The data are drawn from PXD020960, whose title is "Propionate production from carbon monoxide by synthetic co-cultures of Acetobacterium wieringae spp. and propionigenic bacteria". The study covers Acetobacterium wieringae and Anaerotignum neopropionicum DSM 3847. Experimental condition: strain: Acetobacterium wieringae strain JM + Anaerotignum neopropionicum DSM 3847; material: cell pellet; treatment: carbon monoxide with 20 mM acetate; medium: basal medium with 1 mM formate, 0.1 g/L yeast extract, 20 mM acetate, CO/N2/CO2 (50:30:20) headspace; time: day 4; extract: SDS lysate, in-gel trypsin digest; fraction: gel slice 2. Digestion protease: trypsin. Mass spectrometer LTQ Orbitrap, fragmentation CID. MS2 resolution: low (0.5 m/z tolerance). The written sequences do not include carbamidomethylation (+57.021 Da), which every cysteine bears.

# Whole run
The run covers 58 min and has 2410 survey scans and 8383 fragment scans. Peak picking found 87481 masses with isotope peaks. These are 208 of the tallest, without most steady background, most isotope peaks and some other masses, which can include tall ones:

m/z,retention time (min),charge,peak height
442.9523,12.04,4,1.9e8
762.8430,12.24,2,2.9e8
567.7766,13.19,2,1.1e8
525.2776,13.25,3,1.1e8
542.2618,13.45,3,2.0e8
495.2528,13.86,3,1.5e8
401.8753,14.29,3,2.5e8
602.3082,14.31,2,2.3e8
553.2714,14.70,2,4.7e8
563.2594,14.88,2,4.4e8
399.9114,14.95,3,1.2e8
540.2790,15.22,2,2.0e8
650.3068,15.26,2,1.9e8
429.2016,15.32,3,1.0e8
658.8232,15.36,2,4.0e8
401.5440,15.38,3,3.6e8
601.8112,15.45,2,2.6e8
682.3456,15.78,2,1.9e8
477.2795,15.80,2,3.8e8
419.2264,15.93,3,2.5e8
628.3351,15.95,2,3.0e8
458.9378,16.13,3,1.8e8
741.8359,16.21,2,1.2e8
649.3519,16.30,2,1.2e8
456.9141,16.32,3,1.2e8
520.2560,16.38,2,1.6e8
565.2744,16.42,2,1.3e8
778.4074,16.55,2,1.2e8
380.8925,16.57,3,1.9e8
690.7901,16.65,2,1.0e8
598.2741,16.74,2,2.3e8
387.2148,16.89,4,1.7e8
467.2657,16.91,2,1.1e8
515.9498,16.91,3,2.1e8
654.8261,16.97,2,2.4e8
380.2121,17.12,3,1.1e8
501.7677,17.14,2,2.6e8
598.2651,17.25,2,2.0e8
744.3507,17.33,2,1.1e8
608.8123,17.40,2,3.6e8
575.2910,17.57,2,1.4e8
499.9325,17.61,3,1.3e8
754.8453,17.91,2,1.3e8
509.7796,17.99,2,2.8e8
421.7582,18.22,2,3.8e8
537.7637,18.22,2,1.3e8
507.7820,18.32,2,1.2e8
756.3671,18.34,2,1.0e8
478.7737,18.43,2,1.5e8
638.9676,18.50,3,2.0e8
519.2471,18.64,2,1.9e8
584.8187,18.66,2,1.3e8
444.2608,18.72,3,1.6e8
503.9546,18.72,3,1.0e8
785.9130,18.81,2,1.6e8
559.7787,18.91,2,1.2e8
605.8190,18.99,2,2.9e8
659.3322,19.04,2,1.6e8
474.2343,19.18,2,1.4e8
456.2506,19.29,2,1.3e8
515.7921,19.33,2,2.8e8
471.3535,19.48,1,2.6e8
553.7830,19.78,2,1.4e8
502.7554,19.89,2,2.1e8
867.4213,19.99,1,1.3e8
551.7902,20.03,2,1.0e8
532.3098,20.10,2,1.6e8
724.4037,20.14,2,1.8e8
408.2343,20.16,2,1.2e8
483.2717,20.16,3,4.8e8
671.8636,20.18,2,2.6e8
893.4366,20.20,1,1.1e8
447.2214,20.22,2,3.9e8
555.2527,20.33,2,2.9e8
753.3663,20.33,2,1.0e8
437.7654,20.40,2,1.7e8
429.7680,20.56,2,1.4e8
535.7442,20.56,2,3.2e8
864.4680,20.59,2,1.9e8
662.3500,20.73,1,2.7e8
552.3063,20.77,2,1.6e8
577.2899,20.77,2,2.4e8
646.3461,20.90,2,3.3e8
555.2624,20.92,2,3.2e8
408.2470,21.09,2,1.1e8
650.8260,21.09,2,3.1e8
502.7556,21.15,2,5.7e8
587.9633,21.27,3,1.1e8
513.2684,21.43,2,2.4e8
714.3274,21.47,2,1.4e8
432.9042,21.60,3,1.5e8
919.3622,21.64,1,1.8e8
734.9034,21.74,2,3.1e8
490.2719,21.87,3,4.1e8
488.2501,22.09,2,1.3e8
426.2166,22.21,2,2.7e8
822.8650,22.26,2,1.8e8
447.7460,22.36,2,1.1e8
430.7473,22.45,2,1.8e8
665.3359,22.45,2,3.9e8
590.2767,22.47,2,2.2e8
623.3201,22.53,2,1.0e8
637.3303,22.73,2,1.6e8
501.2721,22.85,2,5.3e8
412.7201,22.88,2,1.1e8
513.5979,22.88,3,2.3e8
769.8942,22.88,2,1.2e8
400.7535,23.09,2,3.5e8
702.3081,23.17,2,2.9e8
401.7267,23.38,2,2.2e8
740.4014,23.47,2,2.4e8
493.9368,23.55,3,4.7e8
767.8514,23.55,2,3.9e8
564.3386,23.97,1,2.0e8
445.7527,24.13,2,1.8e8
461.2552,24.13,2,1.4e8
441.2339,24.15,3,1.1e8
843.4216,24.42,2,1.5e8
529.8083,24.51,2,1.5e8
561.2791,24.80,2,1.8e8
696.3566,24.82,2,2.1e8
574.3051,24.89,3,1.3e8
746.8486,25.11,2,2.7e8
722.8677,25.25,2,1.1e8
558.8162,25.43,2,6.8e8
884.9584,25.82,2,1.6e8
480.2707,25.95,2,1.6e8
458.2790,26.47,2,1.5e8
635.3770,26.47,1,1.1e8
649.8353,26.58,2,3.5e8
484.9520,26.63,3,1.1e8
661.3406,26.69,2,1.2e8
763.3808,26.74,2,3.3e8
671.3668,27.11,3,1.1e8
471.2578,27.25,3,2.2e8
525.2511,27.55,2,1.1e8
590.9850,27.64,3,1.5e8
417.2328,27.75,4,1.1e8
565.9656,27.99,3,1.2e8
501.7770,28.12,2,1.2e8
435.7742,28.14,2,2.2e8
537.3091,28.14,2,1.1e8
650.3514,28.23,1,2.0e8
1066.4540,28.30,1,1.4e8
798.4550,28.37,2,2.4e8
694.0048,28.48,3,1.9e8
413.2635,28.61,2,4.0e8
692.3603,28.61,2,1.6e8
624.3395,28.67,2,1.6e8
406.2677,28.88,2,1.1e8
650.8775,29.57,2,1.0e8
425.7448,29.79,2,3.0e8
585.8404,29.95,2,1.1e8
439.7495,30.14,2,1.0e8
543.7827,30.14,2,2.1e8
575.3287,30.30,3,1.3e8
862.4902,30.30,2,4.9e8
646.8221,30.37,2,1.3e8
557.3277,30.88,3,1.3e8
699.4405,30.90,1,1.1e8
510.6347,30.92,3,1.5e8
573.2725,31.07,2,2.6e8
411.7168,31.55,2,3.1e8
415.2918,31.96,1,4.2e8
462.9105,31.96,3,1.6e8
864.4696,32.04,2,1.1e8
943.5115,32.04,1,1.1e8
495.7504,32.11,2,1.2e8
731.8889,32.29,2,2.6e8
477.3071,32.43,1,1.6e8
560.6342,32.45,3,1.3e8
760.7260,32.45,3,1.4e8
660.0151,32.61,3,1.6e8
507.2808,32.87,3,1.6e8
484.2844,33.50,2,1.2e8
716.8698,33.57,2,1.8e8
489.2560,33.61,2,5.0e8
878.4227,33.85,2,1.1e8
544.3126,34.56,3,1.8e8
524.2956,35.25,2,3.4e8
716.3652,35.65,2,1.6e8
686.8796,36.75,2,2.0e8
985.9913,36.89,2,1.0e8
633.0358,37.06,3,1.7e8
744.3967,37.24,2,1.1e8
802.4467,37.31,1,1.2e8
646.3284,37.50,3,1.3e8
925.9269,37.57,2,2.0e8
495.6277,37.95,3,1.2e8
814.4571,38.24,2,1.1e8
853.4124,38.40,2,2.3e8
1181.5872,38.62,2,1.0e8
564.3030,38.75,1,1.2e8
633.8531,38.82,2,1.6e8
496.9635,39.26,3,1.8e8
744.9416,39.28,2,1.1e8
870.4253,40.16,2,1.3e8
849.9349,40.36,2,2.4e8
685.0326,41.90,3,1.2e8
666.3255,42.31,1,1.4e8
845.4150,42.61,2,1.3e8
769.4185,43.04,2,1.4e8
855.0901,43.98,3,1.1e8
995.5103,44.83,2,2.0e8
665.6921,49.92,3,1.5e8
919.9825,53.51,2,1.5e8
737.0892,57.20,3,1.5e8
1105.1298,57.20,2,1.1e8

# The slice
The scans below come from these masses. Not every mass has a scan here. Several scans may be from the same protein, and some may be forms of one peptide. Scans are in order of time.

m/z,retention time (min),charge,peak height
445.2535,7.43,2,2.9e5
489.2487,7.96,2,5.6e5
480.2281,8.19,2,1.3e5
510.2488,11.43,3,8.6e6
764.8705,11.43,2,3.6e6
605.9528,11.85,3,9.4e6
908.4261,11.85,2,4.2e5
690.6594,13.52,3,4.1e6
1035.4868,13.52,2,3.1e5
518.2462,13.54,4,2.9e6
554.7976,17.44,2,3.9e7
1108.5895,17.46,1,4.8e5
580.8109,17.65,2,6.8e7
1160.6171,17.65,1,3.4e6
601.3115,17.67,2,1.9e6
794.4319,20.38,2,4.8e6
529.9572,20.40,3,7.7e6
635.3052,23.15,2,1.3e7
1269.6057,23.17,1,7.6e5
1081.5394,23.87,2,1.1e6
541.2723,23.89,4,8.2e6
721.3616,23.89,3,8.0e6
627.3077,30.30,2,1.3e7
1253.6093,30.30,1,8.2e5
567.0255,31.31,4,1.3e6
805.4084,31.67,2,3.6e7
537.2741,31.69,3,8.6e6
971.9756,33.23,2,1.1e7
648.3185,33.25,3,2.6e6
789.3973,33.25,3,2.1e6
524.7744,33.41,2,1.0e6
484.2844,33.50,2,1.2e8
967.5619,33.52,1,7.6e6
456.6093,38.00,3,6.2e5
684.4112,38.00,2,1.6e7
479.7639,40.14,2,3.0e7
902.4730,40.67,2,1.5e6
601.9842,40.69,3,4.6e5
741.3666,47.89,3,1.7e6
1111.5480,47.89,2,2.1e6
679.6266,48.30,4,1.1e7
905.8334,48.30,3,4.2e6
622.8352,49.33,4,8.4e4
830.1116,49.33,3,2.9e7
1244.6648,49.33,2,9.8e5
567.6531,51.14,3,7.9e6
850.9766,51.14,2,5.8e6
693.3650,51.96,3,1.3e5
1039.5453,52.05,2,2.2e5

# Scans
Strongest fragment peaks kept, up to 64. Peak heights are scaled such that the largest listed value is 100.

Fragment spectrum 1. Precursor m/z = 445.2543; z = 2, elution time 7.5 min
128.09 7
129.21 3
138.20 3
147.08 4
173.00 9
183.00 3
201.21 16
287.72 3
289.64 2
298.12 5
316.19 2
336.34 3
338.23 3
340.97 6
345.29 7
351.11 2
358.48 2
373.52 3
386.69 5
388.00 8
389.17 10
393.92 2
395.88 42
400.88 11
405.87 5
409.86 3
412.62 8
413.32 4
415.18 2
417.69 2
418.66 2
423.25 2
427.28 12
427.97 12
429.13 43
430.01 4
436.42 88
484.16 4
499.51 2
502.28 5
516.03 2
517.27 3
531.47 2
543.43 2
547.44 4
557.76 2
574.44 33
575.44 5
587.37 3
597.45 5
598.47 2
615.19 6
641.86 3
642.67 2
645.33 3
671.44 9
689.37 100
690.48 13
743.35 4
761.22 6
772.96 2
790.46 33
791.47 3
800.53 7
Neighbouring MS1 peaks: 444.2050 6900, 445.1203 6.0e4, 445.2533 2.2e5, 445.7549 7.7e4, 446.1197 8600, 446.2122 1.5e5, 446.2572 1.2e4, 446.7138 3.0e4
Sequence: VTDGEIKK - 0.99
Source protein: Peptidylprolyl isomerase (FXB42_11515, A0A5D0WJC3)
Matched peaks:
147.08	y1
173.00	a2
201.21	b2
298.12	b3-H2O
316.19	b3
395.88	y7++
436.42	precursor-H2O++
484.16	b5-H2O
502.28	b5
517.27	y4
574.44	y5
575.44	y5 isotope
597.45	b6-H2O
598.47	b6-H2O isotope
615.19	b6
671.44	y6-H2O
689.37	y6
690.48	y6 isotope
743.35	b7
790.46	y7
791.47	y7 isotope

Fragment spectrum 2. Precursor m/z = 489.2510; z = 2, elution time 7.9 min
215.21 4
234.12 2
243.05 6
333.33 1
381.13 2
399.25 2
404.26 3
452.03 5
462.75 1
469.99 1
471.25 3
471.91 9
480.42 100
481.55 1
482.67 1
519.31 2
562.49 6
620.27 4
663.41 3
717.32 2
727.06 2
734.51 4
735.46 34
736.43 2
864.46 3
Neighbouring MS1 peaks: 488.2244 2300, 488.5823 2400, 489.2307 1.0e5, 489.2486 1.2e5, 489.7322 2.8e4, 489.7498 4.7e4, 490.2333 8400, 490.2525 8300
Sequence: QDATASAVSK - 0.99
Source protein: Peptidylprolyl isomerase (FXB42_11515, A0A5D0WJC3)
Matched peaks:
234.12	y2
333.33	y3
399.25	b4-NH3
404.26	y4
480.42	precursor-H2O++
562.49	y6
663.41	y7
734.51	y8

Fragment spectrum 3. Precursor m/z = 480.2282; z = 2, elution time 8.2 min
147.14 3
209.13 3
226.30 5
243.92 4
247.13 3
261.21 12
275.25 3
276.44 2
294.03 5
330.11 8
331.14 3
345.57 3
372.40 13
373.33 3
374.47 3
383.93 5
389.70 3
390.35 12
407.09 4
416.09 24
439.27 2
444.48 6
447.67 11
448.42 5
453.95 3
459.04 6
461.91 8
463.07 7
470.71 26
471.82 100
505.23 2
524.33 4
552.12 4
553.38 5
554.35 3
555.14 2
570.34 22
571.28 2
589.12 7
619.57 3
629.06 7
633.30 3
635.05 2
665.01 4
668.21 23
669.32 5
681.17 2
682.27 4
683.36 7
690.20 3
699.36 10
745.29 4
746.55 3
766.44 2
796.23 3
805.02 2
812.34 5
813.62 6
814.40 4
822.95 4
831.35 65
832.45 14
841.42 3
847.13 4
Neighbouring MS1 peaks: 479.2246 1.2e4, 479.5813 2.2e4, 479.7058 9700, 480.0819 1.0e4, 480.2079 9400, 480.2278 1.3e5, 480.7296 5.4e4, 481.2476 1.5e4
Sequence: KYYDENK - 0.99
Source protein: Peptidylprolyl isomerase (FXB42_11515, A0A5D0WJC3)
Matched peaks:
147.14	y1
261.21	y2
275.25	b2-NH3
390.35	y3
416.09	y6++
505.23	y4
570.34	b4
571.28	b4 isotope
668.21	y5
669.32	y5 isotope
682.27	b5-NH3
699.36	b5
831.35	y6
832.45	y6 isotope

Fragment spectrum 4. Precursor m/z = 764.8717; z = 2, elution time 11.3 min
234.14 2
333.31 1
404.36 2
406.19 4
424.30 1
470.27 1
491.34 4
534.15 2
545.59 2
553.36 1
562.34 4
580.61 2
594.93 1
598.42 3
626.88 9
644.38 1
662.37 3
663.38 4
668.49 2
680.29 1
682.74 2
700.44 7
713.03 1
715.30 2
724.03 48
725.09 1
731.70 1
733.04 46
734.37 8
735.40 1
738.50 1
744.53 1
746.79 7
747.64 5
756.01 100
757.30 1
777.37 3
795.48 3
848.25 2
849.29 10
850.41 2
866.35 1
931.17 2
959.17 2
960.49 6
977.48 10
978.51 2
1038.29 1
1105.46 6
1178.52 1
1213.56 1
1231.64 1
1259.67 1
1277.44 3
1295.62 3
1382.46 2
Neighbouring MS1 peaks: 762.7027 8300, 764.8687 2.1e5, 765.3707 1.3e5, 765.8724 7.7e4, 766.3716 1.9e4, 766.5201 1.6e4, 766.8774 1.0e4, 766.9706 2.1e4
Against scan 2, this peptide measures about 551.24 Da heavier. Shared peaks include that scan's y2, y6 and y8.
Sequence: EFM[Oxidation]KQDATASAVSK - 0.99
Source protein: Peptidylprolyl isomerase (FXB42_11515, A0A5D0WJC3)
Matched peaks:
234.14	y2
406.19	b3-H2O
491.34	y5
562.34	y6
626.88	y12++
662.37	b5-H2O
700.44	y13++
734.37	y8
735.40	y8 isotope
756.01	precursor-H2O++
777.37	b6-H2O
795.48	b6
849.29	b7-NH3 or y9
866.35	b7
960.49	y10-NH3
977.48	y10
978.51	y10 isotope
1105.46	y11
1277.44	b12-H2O
1295.62	b12

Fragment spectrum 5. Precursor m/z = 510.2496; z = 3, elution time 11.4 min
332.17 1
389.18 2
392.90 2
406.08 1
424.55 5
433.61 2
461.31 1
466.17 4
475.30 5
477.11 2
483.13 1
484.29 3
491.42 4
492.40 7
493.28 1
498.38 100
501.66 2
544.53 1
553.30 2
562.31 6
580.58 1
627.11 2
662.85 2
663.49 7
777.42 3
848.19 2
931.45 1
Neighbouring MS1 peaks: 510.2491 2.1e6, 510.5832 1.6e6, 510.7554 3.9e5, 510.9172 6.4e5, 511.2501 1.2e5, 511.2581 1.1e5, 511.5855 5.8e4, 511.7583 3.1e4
Sequence: EFM[Oxidation]KQDATASAVSK - 0.90
Source protein: Peptidylprolyl isomerase (FXB42_11515, A0A5D0WJC3)
Matched peaks:
475.30	b8-H2O++
484.29	b8++
491.42	y5
562.31	y6
663.49	y7
777.42	b6-H2O

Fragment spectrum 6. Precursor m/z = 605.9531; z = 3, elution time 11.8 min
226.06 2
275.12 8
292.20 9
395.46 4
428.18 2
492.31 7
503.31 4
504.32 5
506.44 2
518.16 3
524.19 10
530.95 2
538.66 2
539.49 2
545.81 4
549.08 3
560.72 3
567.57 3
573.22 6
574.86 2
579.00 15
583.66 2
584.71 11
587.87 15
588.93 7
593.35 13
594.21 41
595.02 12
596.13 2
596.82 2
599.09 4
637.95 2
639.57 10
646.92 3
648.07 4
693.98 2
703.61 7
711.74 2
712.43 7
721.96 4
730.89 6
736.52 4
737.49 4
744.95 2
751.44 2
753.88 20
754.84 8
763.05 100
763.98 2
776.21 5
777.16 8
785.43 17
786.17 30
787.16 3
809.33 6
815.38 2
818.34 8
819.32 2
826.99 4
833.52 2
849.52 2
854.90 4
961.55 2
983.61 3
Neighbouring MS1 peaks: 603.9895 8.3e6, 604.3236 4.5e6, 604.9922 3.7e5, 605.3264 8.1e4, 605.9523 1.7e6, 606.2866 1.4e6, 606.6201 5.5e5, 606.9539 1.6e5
Sequence: YQTQQALKTDDETM[Oxidation]K - 0.99
Source protein: Peptidylprolyl isomerase (FXB42_11515, A0A5D0WJC3)
Matched peaks:
275.12	b2-NH3
292.20	b2
492.31	y8++
524.19	y4
584.71	y10++
639.57	y11-H2O++ or y5
646.92	b11++
712.43	y12++
763.05	y13++
833.52	b7
961.55	b8
983.61	y8

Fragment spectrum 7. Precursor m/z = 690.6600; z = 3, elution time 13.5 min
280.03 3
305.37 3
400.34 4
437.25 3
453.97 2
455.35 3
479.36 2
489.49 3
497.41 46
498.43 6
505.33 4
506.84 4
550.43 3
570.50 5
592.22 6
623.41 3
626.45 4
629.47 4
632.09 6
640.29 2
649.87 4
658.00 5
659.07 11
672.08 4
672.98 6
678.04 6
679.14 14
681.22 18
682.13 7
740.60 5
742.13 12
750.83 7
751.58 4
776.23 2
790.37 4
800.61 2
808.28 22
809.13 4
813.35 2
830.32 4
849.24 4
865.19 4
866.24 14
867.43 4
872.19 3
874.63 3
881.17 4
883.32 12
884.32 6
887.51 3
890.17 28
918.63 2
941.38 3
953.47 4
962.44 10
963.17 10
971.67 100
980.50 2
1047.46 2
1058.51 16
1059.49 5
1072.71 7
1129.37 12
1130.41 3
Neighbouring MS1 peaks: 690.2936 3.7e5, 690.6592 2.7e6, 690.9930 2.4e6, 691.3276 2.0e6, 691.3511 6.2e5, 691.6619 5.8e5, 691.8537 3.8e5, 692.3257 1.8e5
Sequence: KYYDENKASYDTSTVSAK - 0.99
Source protein: Peptidylprolyl isomerase (FXB42_11515, A0A5D0WJC3)
Matched peaks:
505.33	y5
592.22	y6
629.47	y12++
681.22	b5-H2O
682.13	b5-H2O isotope
742.13	y14-H2O++ or y14-NH3++
750.83	y14++
790.37	y8-H2O
808.28	y8 or y15++
813.35	b6
883.32	b15++
890.17	y16++
941.38	b7
962.44	b17++ or y17-H2O++
971.67	y17++
1058.51	y10
1059.49	y10 isotope
1129.37	y11
1130.41	y11 isotope

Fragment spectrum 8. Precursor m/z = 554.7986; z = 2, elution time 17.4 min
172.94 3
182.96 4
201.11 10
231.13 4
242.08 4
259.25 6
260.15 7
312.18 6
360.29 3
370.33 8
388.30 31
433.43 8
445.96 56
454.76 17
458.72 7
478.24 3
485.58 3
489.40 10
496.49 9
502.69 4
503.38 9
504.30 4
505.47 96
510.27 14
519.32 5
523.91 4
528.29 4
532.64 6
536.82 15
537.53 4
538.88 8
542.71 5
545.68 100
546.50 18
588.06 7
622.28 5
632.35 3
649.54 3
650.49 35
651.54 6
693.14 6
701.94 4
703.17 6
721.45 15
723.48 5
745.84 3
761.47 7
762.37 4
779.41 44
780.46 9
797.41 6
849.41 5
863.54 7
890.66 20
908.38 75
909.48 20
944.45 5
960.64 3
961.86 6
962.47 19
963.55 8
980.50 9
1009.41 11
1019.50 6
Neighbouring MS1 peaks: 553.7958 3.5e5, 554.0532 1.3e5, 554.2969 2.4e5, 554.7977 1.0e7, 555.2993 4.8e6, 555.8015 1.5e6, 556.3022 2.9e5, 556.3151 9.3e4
Sequence: VTEEFDKLK - 0.99
Source protein: Peptidylprolyl isomerase (FXB42_11515, A0A5D0WJC3)
Matched peaks:
182.96	b2-H2O
201.11	b2
242.08	y2-H2O
260.15	y2
312.18	b3-H2O
370.33	y3-H2O
388.30	y3
445.96	y7-H2O++
454.76	y7++
496.49	y8-H2O++
503.38	y4
504.30	y4 isotope
505.47	y8++
545.68	precursor-H2O++
632.35	y5-H2O
650.49	y5
651.54	y5 isotope
703.17	b6-H2O
721.45	b6
761.47	y6-H2O
779.41	y6
780.46	y6 isotope
849.41	b7
908.38	y7
909.48	y7 isotope
944.45	b8-H2O
962.47	b8
963.55	b8 isotope
1009.41	y8

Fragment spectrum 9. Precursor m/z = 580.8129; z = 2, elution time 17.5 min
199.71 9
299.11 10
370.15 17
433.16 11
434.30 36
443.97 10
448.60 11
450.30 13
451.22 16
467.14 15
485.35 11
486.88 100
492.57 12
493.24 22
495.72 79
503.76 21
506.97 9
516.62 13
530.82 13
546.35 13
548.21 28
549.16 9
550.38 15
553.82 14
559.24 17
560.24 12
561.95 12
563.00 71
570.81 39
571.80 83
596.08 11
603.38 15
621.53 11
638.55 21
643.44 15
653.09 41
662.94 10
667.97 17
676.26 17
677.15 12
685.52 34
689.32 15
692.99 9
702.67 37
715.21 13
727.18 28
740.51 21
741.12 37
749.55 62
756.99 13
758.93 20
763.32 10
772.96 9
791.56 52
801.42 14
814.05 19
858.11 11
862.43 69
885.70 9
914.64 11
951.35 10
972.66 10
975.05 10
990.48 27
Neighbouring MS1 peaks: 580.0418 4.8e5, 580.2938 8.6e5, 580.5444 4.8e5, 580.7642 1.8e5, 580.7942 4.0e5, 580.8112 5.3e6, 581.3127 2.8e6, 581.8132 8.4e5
Sequence: AVQADLESTVK - 0.99
Source protein: Peptidylprolyl isomerase (FXB42_11515, A0A5D0WJC3)
Matched peaks:
299.11	b3
370.15	b4
434.30	y4
467.14	b5-H2O
485.35	b5
495.72	y9++
563.00	y5
571.80	precursor-H2O++
676.26	y6
727.18	b7
791.56	y7
862.43	y8
990.48	y9

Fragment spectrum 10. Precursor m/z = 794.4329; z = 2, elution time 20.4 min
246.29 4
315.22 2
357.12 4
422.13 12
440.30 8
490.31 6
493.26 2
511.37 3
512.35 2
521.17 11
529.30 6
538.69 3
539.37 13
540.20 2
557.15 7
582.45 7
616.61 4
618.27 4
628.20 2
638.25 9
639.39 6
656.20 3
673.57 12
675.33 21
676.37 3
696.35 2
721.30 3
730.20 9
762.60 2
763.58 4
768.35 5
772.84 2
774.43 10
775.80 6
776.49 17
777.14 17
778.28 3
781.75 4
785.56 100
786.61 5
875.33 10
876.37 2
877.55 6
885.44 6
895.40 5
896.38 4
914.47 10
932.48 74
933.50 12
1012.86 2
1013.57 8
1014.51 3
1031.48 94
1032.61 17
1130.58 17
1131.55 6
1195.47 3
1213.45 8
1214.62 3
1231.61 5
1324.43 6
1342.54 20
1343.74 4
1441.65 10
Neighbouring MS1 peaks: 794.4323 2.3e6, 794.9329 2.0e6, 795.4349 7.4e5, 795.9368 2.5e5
Sequence: ELNTVVGTVGKDEVK - 0.99
Source protein: Peptidylprolyl isomerase (FXB42_11515, A0A5D0WJC3)
Matched peaks:
246.29	y2
440.30	b4-H2O
490.31	y4
529.30	a5
539.37	b5-H2O
557.15	b5
618.27	y5
628.20	a6
638.25	b6-H2O
656.20	b6
673.57	y13++
675.33	y6
676.37	y6 isotope
696.35	b7-NH3
730.20	y14++
774.43	y7
785.56	precursor-H2O++
875.33	y8
876.37	y8 isotope
885.44	a9
895.40	b9-H2O
914.47	y9-H2O
932.48	y9
933.50	y9 isotope
1013.57	y10-H2O
1031.48	y10
1032.61	y10 isotope
1130.58	y11
1131.55	y11 isotope
1195.47	b12-H2O
1213.45	b12
1231.61	y12
1342.54	b13
1441.65	b14

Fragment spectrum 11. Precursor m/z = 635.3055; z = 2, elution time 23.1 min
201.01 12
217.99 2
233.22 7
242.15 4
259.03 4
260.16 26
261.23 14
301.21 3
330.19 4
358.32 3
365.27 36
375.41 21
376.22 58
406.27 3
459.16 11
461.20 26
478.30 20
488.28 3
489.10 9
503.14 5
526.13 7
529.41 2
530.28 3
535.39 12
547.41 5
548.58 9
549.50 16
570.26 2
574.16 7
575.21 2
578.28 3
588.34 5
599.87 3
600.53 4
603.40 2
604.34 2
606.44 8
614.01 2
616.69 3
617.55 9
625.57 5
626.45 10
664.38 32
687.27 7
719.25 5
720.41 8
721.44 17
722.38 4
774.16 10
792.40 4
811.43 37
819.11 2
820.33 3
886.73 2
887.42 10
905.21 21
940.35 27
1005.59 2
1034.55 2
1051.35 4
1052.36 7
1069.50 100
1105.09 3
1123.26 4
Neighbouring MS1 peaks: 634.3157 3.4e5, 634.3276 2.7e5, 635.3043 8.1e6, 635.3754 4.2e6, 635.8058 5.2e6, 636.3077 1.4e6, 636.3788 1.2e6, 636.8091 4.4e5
Sequence: TVEEFDAIM[Oxidation]AK - 0.99
Source protein: Peptidylprolyl isomerase (FXB42_11515, A0A5D0WJC3)
Matched peaks:
201.01	b2
217.99	y2
330.19	b3
365.27	y3
406.27	y7++
459.16	b4
461.20	y4-NH3
478.30	y4
535.39	y9++
549.50	y5
578.28	a5
588.34	b5-H2O
606.44	b5
626.45	precursor-H2O++
664.38	y6
721.44	b6
722.38	b6 isotope
774.16	b7-H2O
792.40	b7
811.43	y7
887.42	b8-H2O
905.21	b8
940.35	y8
1034.55	b9-H2O
1051.35	y9-H2O
1069.50	y9

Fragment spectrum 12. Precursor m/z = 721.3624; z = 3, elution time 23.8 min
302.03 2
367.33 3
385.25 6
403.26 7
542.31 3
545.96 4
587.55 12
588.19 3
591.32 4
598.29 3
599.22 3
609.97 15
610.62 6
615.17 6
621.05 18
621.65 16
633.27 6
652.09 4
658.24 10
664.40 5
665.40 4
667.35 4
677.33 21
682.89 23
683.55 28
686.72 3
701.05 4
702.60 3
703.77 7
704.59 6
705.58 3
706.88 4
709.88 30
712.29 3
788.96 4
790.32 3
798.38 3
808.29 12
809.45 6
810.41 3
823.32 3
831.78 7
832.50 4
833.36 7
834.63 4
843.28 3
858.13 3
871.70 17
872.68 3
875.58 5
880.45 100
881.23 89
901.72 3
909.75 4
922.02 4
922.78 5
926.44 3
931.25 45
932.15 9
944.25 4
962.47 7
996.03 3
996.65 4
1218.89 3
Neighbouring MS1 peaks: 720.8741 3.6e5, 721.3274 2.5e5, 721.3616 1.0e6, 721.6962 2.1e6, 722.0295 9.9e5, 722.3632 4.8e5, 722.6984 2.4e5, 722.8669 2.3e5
Sequence: DGETPSLEDKKEEITETLK - 0.99
Source protein: Peptidylprolyl isomerase (FXB42_11515, A0A5D0WJC3)
Matched peaks:
302.03	b3
385.25	b4-H2O
403.26	b4
545.96	y9++
587.55	y15+++ or b6
591.32	y5
609.97	y10++
621.05	y16+++
658.24	y17-H2O+++ or y11-H2O++
677.33	y18-H2O+++
833.36	y7
871.70	y15-H2O++
880.45	y15++
931.25	y16++
962.47	y8

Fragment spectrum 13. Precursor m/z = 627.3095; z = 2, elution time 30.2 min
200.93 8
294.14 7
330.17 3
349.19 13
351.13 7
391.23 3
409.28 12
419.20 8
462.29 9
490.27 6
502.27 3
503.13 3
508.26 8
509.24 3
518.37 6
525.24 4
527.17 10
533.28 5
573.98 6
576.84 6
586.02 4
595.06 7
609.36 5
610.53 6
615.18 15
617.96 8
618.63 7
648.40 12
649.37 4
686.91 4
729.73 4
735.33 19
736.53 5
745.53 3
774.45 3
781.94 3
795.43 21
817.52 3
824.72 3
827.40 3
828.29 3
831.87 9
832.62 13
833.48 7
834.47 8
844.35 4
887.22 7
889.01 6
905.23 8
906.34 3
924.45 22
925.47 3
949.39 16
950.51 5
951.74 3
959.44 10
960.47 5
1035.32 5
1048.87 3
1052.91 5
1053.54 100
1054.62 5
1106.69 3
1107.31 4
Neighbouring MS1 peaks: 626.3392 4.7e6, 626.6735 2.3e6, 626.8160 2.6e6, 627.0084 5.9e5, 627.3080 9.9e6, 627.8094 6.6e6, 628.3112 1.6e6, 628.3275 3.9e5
Relative to scan 11, this peptide measures about 15.99 Da lighter. The peaks in common include that scan's b3. Moved by the same mass: that scan's y3 to 349.19, y4 to 462.29, y5 to 533.28, y6 to 648.40, y7 to 795.43.
Sequence: TVEEFDAIMAK - 0.99
Source protein: Peptidylprolyl isomerase (FXB42_11515, A0A5D0WJC3)
Matched peaks:
330.17	b3
349.19	y3
462.29	y4
527.17	y9++
533.28	y5
576.84	y10++
648.40	y6
649.37	y6 isotope
795.43	y7
924.45	y8
925.47	y8 isotope
1053.54	y9
1054.62	y9 isotope

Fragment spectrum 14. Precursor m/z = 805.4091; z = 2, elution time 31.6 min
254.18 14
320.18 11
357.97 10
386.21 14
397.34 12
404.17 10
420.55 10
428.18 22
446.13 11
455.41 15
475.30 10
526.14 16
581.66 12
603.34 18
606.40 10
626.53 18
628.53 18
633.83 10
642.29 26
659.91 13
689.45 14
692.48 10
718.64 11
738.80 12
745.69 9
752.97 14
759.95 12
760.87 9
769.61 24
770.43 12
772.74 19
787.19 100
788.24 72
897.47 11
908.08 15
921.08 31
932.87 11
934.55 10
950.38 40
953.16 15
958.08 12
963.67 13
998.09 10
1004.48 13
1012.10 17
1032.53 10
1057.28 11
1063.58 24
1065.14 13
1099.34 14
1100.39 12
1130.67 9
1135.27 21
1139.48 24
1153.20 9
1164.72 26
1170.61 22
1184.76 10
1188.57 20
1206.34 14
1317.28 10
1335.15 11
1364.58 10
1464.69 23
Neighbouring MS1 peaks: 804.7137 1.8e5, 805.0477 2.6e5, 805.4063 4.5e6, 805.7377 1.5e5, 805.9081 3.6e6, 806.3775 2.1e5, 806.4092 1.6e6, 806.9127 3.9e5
Sequence: TTNETIFNTIAEQK - 0.99
Source protein: Peptidylprolyl isomerase (FXB42_11515, A0A5D0WJC3)
Matched peaks:
404.17	y3
446.13	b4
642.29	b6-H2O
659.91	b6
689.45	y6
921.08	b8
950.38	y8
1063.58	y9
1135.27	b10
1188.57	b11-H2O
1206.34	b11

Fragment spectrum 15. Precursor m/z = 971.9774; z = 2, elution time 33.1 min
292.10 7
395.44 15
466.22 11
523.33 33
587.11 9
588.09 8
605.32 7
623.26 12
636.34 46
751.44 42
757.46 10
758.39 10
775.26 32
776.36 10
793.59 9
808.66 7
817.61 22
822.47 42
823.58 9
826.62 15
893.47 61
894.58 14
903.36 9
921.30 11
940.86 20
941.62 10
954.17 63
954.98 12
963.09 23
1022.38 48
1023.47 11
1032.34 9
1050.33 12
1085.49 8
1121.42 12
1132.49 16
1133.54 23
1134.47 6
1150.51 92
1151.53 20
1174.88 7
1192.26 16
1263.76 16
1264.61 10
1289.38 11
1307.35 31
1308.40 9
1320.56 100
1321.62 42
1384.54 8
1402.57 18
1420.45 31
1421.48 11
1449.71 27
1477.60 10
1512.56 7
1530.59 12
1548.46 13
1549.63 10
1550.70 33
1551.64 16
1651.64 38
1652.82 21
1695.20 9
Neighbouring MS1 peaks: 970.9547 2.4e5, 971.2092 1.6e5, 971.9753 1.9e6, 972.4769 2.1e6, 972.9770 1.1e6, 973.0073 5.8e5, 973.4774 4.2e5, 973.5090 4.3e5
Sequence: YQTTEGIQEAADLGAFTK - 0.99
Source protein: Peptidylprolyl isomerase (FXB42_11515, A0A5D0WJC3)
Matched peaks:
292.10	b2
466.22	y4
523.33	y5
605.32	b5-H2O
623.26	b5
636.34	y6
751.44	y7
775.26	b7-H2O
822.47	y8
823.58	y8 isotope
826.62	y16++
893.47	y9
894.58	y9 isotope
903.36	b8-H2O
921.30	b8
963.09	precursor-H2O++
1022.38	y10
1023.47	y10 isotope
1032.34	b9-H2O
1050.33	b9
1121.42	b10
1132.49	y11-H2O
1133.54	y11-NH3
1134.47	y11-NH3 isotope
1150.51	y11
1151.53	y11 isotope
1192.26	b11
1263.76	y12
1264.61	y12 isotope
1289.38	b12-H2O
1307.35	b12
1308.40	b12 isotope
1320.56	y13
1321.62	y13 isotope
1402.57	b13-H2O
1420.45	b13
1421.48	b13 isotope
1449.71	y14
1477.60	b14
1530.59	b15-H2O
1548.46	b15
1549.63	b15 isotope
1550.70	y15
1551.64	y15 isotope
1651.64	y16
1652.82	y16 isotope

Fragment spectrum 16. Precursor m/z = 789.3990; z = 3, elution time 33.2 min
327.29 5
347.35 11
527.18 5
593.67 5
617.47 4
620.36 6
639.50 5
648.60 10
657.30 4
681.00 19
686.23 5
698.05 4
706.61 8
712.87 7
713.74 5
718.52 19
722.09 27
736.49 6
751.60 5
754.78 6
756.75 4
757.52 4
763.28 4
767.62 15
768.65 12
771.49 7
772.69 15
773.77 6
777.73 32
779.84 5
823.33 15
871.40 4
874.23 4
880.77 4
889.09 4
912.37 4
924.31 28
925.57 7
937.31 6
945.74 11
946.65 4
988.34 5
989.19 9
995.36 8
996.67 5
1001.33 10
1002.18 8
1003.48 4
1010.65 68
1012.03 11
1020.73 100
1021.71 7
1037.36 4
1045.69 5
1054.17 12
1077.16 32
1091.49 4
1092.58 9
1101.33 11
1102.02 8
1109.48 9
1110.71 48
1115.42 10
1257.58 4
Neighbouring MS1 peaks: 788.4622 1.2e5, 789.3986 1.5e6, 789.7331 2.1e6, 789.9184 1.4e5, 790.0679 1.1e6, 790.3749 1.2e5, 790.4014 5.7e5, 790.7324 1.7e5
Sequence: KDGVTVDETGIAANATSM[Oxidation]LESLK - 0.99
Source protein: Peptidylprolyl isomerase (FXB42_11515, A0A5D0WJC3)
Matched peaks:
347.35	y3
593.67	b12++
686.23	b14++
722.09	b15++
736.49	y6
772.69	b16++
823.33	y7
924.31	y8
945.74	b19++
995.36	y9
1001.33	b20-H2O++
1010.65	b20++
1054.17	b21++
1091.49	y10-H2O
1092.58	y10-NH3
1109.48	y10
1110.71	b22++
1115.42	b11
1257.58	b13

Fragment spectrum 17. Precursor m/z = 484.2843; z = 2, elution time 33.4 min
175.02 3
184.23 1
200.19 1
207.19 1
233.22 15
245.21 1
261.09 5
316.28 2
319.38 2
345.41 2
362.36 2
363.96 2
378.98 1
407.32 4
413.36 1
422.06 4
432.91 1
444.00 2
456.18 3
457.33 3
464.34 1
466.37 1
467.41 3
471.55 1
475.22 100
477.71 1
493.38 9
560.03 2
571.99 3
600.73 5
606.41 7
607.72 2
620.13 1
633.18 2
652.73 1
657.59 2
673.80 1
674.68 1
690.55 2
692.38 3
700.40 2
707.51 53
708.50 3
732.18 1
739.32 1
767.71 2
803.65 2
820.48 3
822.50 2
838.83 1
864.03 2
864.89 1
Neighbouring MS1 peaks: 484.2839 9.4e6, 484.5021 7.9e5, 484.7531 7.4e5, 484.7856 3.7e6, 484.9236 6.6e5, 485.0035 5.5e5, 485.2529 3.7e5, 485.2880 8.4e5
Sequence: FLTIAQFK - 0.99
Source protein: Peptidylprolyl isomerase (FXB42_11515, A0A5D0WJC3)
Matched peaks:
233.22	a2
261.09	b2
362.36	b3
422.06	y3
493.38	y4
606.41	y5
707.51	y6
708.50	y6 isotope
820.48	y7

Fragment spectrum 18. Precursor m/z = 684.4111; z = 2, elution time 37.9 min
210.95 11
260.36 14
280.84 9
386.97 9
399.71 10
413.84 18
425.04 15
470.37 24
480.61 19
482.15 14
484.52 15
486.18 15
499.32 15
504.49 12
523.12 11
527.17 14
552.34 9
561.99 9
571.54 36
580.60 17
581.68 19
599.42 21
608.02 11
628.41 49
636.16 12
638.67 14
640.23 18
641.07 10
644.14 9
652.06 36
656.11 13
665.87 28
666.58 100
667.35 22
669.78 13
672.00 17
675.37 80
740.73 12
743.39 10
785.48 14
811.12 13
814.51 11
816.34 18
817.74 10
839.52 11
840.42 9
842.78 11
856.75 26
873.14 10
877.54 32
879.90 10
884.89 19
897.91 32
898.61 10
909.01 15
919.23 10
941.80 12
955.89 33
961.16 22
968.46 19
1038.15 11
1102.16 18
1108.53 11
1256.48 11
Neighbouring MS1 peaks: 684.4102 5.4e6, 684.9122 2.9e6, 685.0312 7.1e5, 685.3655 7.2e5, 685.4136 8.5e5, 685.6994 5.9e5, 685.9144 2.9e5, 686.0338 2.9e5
Sequence: VEIAVIDGTPLLK - 0.99
Source protein: Peptidylprolyl isomerase (FXB42_11515, A0A5D0WJC3)
Matched peaks:
260.36	y2
470.37	y4
484.52	a5
571.54	y5
628.41	y6
675.37	precursor-H2O++
740.73	b7
743.39	y7
856.75	y8
898.61	b9
955.89	y9

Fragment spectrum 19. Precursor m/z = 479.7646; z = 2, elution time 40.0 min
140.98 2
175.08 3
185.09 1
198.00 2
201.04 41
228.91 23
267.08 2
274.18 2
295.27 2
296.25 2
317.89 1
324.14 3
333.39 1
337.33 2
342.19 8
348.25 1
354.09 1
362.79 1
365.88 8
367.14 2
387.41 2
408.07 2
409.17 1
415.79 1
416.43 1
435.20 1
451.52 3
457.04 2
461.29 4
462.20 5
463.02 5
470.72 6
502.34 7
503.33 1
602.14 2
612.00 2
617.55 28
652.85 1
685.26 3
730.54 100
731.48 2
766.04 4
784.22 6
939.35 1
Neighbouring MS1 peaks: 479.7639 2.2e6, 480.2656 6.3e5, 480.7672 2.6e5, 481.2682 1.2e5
Sequence: DILDDLVR - 0.99
Source protein: Peptidylprolyl isomerase (FXB42_11515, A0A5D0WJC3)
Matched peaks:
175.08	y1
201.04	a2
228.91	b2
274.18	y2
324.14	b3-H2O
342.19	b3
365.88	y6++
387.41	y3
457.04	b4
470.72	precursor-H2O++
502.34	y4
503.33	y4 isotope
617.55	y5
685.26	b6
730.54	y6
731.48	y6 isotope
784.22	b7

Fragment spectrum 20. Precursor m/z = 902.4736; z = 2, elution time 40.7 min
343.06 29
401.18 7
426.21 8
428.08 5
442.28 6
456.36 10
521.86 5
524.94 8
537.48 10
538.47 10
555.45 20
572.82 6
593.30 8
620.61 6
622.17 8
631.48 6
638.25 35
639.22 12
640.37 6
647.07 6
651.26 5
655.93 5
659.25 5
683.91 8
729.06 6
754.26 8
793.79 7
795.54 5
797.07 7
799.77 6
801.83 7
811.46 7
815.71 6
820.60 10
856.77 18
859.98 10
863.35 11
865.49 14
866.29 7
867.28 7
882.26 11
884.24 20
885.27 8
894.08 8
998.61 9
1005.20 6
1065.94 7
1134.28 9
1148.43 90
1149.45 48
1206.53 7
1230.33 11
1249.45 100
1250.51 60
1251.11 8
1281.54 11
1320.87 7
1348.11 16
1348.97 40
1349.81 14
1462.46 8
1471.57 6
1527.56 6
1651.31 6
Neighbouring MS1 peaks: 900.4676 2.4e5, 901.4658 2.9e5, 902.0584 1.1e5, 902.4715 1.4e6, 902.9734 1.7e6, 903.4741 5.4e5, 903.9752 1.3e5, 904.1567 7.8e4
Sequence: INDIVTPADAYLEELK - 0.90
Source protein: Peptidylprolyl isomerase (FXB42_11515, A0A5D0WJC3)
Matched peaks:
343.06	b3
456.36	b4
537.48	b5-H2O
538.47	b5-NH3
555.45	b5
631.48	y5
638.25	b6-H2O
865.49	y7
866.29	y7 isotope
1148.43	y10
1149.45	y10 isotope
1249.45	y11
1250.51	y11 isotope
1348.97	y12
1349.81	y12 isotope

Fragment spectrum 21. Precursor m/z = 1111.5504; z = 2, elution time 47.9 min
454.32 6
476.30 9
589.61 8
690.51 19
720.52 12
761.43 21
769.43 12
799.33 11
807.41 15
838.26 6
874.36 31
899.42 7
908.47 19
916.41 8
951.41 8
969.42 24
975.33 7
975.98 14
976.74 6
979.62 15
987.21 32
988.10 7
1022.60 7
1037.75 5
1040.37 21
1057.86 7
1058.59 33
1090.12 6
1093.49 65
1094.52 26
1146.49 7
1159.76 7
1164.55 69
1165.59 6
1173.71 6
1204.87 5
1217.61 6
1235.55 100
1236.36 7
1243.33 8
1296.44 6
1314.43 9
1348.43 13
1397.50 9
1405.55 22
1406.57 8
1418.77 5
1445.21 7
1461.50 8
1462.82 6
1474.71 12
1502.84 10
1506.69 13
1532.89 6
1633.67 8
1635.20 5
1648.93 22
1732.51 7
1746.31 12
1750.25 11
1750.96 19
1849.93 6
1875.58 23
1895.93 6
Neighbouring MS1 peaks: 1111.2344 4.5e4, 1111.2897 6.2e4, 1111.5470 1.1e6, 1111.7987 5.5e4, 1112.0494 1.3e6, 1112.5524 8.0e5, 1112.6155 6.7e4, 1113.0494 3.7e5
Sequence: DGVTVDETGIAANATSMLESLK - 0.99
Source protein: Peptidylprolyl isomerase (FXB42_11515, A0A5D0WJC3)
Matched peaks:
454.32	b5-H2O
476.30	y4
589.61	y5
720.52	y6
799.33	b8-H2O
807.41	y7
874.36	b9
908.47	y8
916.41	y18-H2O++
969.42	b10-H2O
975.98	y19++
979.62	y9
987.21	b10
988.10	b10 isotope
1040.37	b11-H2O
1058.59	b11
1093.49	y10
1094.52	y10 isotope
1146.49	y11-H2O
1164.55	y11
1165.59	y11 isotope
1217.61	y12-H2O
1235.55	y12
1236.36	y12 isotope
1243.33	b13
1296.44	b14-H2O
1314.43	b14
1348.43	y13
1397.50	b15-H2O
1405.55	y14
1406.57	y14 isotope
1474.71	a16
1502.84	b16
1506.69	y15
1633.67	b17
1750.96	y17
1849.93	y18
1875.58	b19

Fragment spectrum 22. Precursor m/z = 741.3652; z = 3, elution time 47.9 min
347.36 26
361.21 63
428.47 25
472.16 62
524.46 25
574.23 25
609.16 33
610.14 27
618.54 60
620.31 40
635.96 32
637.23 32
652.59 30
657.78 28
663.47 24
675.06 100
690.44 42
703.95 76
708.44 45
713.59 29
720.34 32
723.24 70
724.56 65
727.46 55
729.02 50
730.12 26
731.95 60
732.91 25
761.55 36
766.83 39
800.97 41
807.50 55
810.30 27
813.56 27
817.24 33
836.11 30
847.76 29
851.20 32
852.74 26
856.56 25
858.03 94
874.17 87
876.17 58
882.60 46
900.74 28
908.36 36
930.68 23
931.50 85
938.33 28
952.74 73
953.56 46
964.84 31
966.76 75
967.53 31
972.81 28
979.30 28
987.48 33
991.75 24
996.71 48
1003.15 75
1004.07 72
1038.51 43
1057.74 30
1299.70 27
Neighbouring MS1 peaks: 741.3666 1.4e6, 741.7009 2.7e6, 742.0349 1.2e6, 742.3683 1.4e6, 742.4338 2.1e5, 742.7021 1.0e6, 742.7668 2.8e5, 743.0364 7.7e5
The same neutral mass as scan 21, at another charge and at about the same time. Shared peaks include that scan's b10, y6, y7, y8 and y9.
Sequence: DGVTVDETGIAANATSMLESLK - 0.90
Source protein: Peptidylprolyl isomerase (FXB42_11515, A0A5D0WJC3)
Matched peaks:
347.36	y3
472.16	b5
574.23	y11-NH3++ or y11-H2O++
618.54	y12++
657.78	b14++
675.06	y13++
708.44	b15++
720.34	y6
807.50	y7
817.24	b8 or b17++
874.17	b18++ or b9
876.17	y17++
908.36	y8
938.33	b19++
972.81	b20-H2O++
979.30	y9
987.48	b10
1038.51	b21++

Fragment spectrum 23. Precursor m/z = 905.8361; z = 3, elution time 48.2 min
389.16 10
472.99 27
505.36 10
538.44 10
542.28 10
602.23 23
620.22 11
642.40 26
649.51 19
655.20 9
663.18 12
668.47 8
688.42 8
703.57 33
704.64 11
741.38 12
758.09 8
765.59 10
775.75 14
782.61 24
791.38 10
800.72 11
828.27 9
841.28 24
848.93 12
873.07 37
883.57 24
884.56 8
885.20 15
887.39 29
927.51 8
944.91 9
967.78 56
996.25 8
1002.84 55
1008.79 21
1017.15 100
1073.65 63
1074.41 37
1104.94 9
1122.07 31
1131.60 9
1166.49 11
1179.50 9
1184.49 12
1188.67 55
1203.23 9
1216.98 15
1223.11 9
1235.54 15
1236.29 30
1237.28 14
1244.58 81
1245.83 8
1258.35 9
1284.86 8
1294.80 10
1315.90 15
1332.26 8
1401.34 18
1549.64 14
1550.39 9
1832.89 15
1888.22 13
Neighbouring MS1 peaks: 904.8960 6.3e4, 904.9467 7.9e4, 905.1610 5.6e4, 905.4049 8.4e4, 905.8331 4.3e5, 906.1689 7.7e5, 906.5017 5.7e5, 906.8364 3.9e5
Sequence: VKINDIVTPADAYLEELKTELNVK - 0.99
Source protein: Peptidylprolyl isomerase (FXB42_11515, A0A5D0WJC3)
Matched peaks:
472.99	y8++
602.23	y5 or y10++
703.57	y6
704.64	y6 isotope
775.75	y13++
782.61	b7
873.07	y23+++
883.57	b8
884.56	b8 isotope
927.51	y8-NH3
967.78	y17++
1017.15	y18++
1073.65	y9
1122.07	b20++
1131.60	y20++
1166.49	b11
1235.54	b22++ or y22-H2O++
1244.58	y22++
1315.90	y11
1832.89	y16

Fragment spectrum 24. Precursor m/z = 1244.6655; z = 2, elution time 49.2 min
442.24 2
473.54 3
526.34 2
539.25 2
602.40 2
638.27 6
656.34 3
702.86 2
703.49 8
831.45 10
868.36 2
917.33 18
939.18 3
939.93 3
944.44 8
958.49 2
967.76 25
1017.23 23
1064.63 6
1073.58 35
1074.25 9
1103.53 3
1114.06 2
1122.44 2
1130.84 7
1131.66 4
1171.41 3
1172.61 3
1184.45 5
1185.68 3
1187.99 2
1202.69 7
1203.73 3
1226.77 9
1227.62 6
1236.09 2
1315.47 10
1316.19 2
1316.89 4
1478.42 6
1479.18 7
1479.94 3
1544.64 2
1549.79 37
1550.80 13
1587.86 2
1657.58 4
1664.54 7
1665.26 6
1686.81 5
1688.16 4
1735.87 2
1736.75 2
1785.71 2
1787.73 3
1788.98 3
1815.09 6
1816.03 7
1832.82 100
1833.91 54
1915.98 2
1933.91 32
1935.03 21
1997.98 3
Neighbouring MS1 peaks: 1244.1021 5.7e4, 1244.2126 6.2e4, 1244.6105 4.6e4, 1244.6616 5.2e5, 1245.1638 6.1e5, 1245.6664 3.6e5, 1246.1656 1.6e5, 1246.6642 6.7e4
Relative to scan 23, the neutral mass is about 227.17 Da lighter. Recurring here: scan 23's y6, y9, y11, y16, y17++ and y18++. Moved by the same mass: that scan's b8 to 656.34 (b6 here).
Sequence: INDIVTPADAYLEELKTELNVK - 0.99
Source protein: Peptidylprolyl isomerase (FXB42_11515, A0A5D0WJC3)
Matched peaks:
602.40	y5
638.27	b6-H2O
656.34	b6
703.49	y6
831.45	y7
868.36	y15++
917.33	y16++
944.44	y8
967.76	y17++
1017.23	y18++
1073.58	y9
1187.99	y21++
1202.69	y10
1203.73	y10 isotope
1315.47	y11
1544.64	b14
1549.79	y13
1550.80	y13 isotope
1735.87	y15
1736.75	y15 isotope
1785.71	b16
1832.82	y16
1833.91	y16 isotope
1915.98	y17-H2O
1933.91	y17
1935.03	y17 isotope
1997.98	b18-H2O

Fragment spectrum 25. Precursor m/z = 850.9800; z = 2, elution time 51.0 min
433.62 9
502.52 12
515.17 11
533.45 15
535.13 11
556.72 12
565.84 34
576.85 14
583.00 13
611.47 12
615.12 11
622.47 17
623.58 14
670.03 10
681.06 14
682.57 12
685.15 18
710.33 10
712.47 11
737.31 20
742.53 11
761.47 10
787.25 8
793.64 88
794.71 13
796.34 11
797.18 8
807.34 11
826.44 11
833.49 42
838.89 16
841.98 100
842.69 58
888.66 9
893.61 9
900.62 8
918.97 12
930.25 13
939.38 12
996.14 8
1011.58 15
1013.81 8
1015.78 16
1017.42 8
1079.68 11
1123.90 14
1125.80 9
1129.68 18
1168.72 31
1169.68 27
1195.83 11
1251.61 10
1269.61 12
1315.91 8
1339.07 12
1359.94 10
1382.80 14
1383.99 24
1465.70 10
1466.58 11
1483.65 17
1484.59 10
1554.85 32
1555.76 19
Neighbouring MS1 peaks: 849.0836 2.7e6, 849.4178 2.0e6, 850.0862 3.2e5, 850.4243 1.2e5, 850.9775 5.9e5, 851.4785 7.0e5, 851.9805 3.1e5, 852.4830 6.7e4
Compared with scan 19, this peptide measures about 742.43 Da heavier. Recurring here: scan 19's b6. Moved by the same mass: scan 19's y3 to 1129.68 (y10 here), y5 to 1359.94 (y12 here).
Sequence: DILDDLVRVETLTAK - 0.99
Source protein: Peptidylprolyl isomerase (FXB42_11515, A0A5D0WJC3)
Matched peaks:
533.45	y5
565.84	y10++
685.15	b6
761.47	y7
793.64	y14++
841.98	precursor-H2O++
900.62	y8-NH3
1129.68	y10
1168.72	b10
1169.68	b10 isotope
1251.61	b11-H2O
1269.61	b11
1359.94	y12
1382.80	b12
1465.70	b13-H2O
1483.65	b13
1484.59	b13 isotope
1554.85	b14
1555.76	b14 isotope

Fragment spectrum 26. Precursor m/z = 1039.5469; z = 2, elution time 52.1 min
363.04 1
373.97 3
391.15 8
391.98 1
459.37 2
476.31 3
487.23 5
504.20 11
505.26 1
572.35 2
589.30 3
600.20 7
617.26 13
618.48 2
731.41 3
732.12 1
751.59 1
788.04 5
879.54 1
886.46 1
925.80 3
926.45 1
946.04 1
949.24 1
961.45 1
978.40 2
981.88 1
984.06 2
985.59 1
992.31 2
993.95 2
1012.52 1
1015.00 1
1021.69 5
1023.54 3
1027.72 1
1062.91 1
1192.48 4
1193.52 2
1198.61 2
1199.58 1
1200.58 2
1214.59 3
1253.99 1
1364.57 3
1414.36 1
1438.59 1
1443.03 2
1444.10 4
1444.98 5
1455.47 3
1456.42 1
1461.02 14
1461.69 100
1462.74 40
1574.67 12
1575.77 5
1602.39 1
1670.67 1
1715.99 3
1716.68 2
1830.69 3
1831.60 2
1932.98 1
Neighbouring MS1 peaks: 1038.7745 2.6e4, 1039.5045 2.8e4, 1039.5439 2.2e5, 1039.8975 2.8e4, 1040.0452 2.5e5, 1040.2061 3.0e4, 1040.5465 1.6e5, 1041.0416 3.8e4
Sequence: INYLLPGDEALQQFLDTK - 0.99
Source protein: Peptidylprolyl isomerase (FXB42_11515, A0A5D0WJC3)
Matched peaks:
373.97	b3-NH3
391.15	b3
391.98	b3 isotope
487.23	b4-NH3
504.20	b4
505.26	b4 isotope
589.30	a5
600.20	b5-NH3
617.26	b5
731.41	y13++
788.04	y14++
925.80	y16++
992.31	y8
1192.48	y10
1193.52	y10 isotope
1364.57	y12
1455.47	b13
1456.42	b13 isotope
1461.69	y13
1462.74	y13 isotope
1574.67	y14
1575.77	y14 isotope
1715.99	b15
1830.69	b16
1831.60	b16 isotope

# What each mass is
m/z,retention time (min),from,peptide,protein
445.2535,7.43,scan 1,VTDGEIKK,Peptidylprolyl isomerase (A0A5D0WJC3)
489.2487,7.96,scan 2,QDATASAVSK,Peptidylprolyl isomerase (A0A5D0WJC3)
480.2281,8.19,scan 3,KYYDENK,Peptidylprolyl isomerase (A0A5D0WJC3)
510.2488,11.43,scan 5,EFM[Oxidation]KQDATASAVSK,Peptidylprolyl isomerase (A0A5D0WJC3)
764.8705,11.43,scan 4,EFM[Oxidation]KQDATASAVSK,Peptidylprolyl isomerase (A0A5D0WJC3)
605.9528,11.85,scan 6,YQTQQALKTDDETM[Oxidation]K,Peptidylprolyl isomerase (A0A5D0WJC3)
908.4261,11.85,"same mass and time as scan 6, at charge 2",YQTQQALKTDDETM[Oxidation]K,Peptidylprolyl isomerase (A0A5D0WJC3)
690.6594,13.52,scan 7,KYYDENKASYDTSTVSAK,Peptidylprolyl isomerase (A0A5D0WJC3)
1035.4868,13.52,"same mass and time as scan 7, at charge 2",KYYDENKASYDTSTVSAK,Peptidylprolyl isomerase (A0A5D0WJC3)
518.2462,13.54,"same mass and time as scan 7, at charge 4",KYYDENKASYDTSTVSAK,Peptidylprolyl isomerase (A0A5D0WJC3)
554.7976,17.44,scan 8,VTEEFDKLK,Peptidylprolyl isomerase (A0A5D0WJC3)
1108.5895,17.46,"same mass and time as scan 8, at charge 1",VTEEFDKLK,Peptidylprolyl isomerase (A0A5D0WJC3)
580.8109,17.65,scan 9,AVQADLESTVK,Peptidylprolyl isomerase (A0A5D0WJC3)
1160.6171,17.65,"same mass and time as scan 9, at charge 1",AVQADLESTVK,Peptidylprolyl isomerase (A0A5D0WJC3)
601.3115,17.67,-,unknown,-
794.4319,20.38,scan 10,ELNTVVGTVGKDEVK,Peptidylprolyl isomerase (A0A5D0WJC3)
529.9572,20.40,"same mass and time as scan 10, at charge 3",ELNTVVGTVGKDEVK,Peptidylprolyl isomerase (A0A5D0WJC3)
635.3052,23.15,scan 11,TVEEFDAIM[Oxidation]AK,Peptidylprolyl isomerase (A0A5D0WJC3)
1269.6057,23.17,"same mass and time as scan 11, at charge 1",TVEEFDAIM[Oxidation]AK,Peptidylprolyl isomerase (A0A5D0WJC3)
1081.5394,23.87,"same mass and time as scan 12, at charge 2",DGETPSLEDKKEEITETLK,Peptidylprolyl isomerase (A0A5D0WJC3)
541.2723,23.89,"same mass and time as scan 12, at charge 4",DGETPSLEDKKEEITETLK,Peptidylprolyl isomerase (A0A5D0WJC3)
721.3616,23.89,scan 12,DGETPSLEDKKEEITETLK,Peptidylprolyl isomerase (A0A5D0WJC3)
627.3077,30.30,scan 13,TVEEFDAIMAK,Peptidylprolyl isomerase (A0A5D0WJC3)
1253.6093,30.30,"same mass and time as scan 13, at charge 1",TVEEFDAIMAK,Peptidylprolyl isomerase (A0A5D0WJC3)
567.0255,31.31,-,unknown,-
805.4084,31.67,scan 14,TTNETIFNTIAEQK,Peptidylprolyl isomerase (A0A5D0WJC3)
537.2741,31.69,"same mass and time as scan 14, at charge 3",TTNETIFNTIAEQK,Peptidylprolyl isomerase (A0A5D0WJC3)
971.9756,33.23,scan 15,YQTTEGIQEAADLGAFTK,Peptidylprolyl isomerase (A0A5D0WJC3)
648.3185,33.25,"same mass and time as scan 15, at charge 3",YQTTEGIQEAADLGAFTK,Peptidylprolyl isomerase (A0A5D0WJC3)
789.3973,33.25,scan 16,KDGVTVDETGIAANATSM[Oxidation]LESLK,Peptidylprolyl isomerase (A0A5D0WJC3)
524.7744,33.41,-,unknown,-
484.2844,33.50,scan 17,FLTIAQFK,Peptidylprolyl isomerase (A0A5D0WJC3)
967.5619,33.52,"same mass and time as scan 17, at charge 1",FLTIAQFK,Peptidylprolyl isomerase (A0A5D0WJC3)
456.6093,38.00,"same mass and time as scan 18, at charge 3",VEIAVIDGTPLLK,Peptidylprolyl isomerase (A0A5D0WJC3)
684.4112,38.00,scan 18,VEIAVIDGTPLLK,Peptidylprolyl isomerase (A0A5D0WJC3)
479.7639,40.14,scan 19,DILDDLVR,Peptidylprolyl isomerase (A0A5D0WJC3)
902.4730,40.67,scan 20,INDIVTPADAYLEELK,Peptidylprolyl isomerase (A0A5D0WJC3)
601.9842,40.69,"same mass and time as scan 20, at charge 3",INDIVTPADAYLEELK,Peptidylprolyl isomerase (A0A5D0WJC3)
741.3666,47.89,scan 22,DGVTVDETGIAANATSMLESLK,Peptidylprolyl isomerase (A0A5D0WJC3)
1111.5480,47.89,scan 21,DGVTVDETGIAANATSMLESLK,Peptidylprolyl isomerase (A0A5D0WJC3)
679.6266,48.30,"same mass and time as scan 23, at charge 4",VKINDIVTPADAYLEELKTELNVK,Peptidylprolyl isomerase (A0A5D0WJC3)
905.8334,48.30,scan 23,VKINDIVTPADAYLEELKTELNVK,Peptidylprolyl isomerase (A0A5D0WJC3)
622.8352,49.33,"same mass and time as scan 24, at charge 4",INDIVTPADAYLEELKTELNVK,Peptidylprolyl isomerase (A0A5D0WJC3)
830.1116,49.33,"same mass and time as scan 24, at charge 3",INDIVTPADAYLEELKTELNVK,Peptidylprolyl isomerase (A0A5D0WJC3)
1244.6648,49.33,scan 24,INDIVTPADAYLEELKTELNVK,Peptidylprolyl isomerase (A0A5D0WJC3)
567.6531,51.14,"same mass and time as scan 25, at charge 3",DILDDLVRVETLTAK,Peptidylprolyl isomerase (A0A5D0WJC3)
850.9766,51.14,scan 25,DILDDLVRVETLTAK,Peptidylprolyl isomerase (A0A5D0WJC3)
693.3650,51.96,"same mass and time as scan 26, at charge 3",INYLLPGDEALQQFLDTK,Peptidylprolyl isomerase (A0A5D0WJC3)
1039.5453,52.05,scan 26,INYLLPGDEALQQFLDTK,Peptidylprolyl isomerase (A0A5D0WJC3)

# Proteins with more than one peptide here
- Scans 1, 2, 3, 4, 5, 6, 7, 8, 9, 10, 11, 12, 13, 14, 15, 16, 17, 18, 19, 20, 21, 22, 23, 24, 25 and 26: 23 peptides of Peptidylprolyl isomerase (FXB42_11515, A0A5D0WJC3). These scans cover residues 37-49, 82-96, 99-121, 175-189, 206-234, 263-338, 360-388, 427-445, 449-457 and 466-489 of its 495 residues.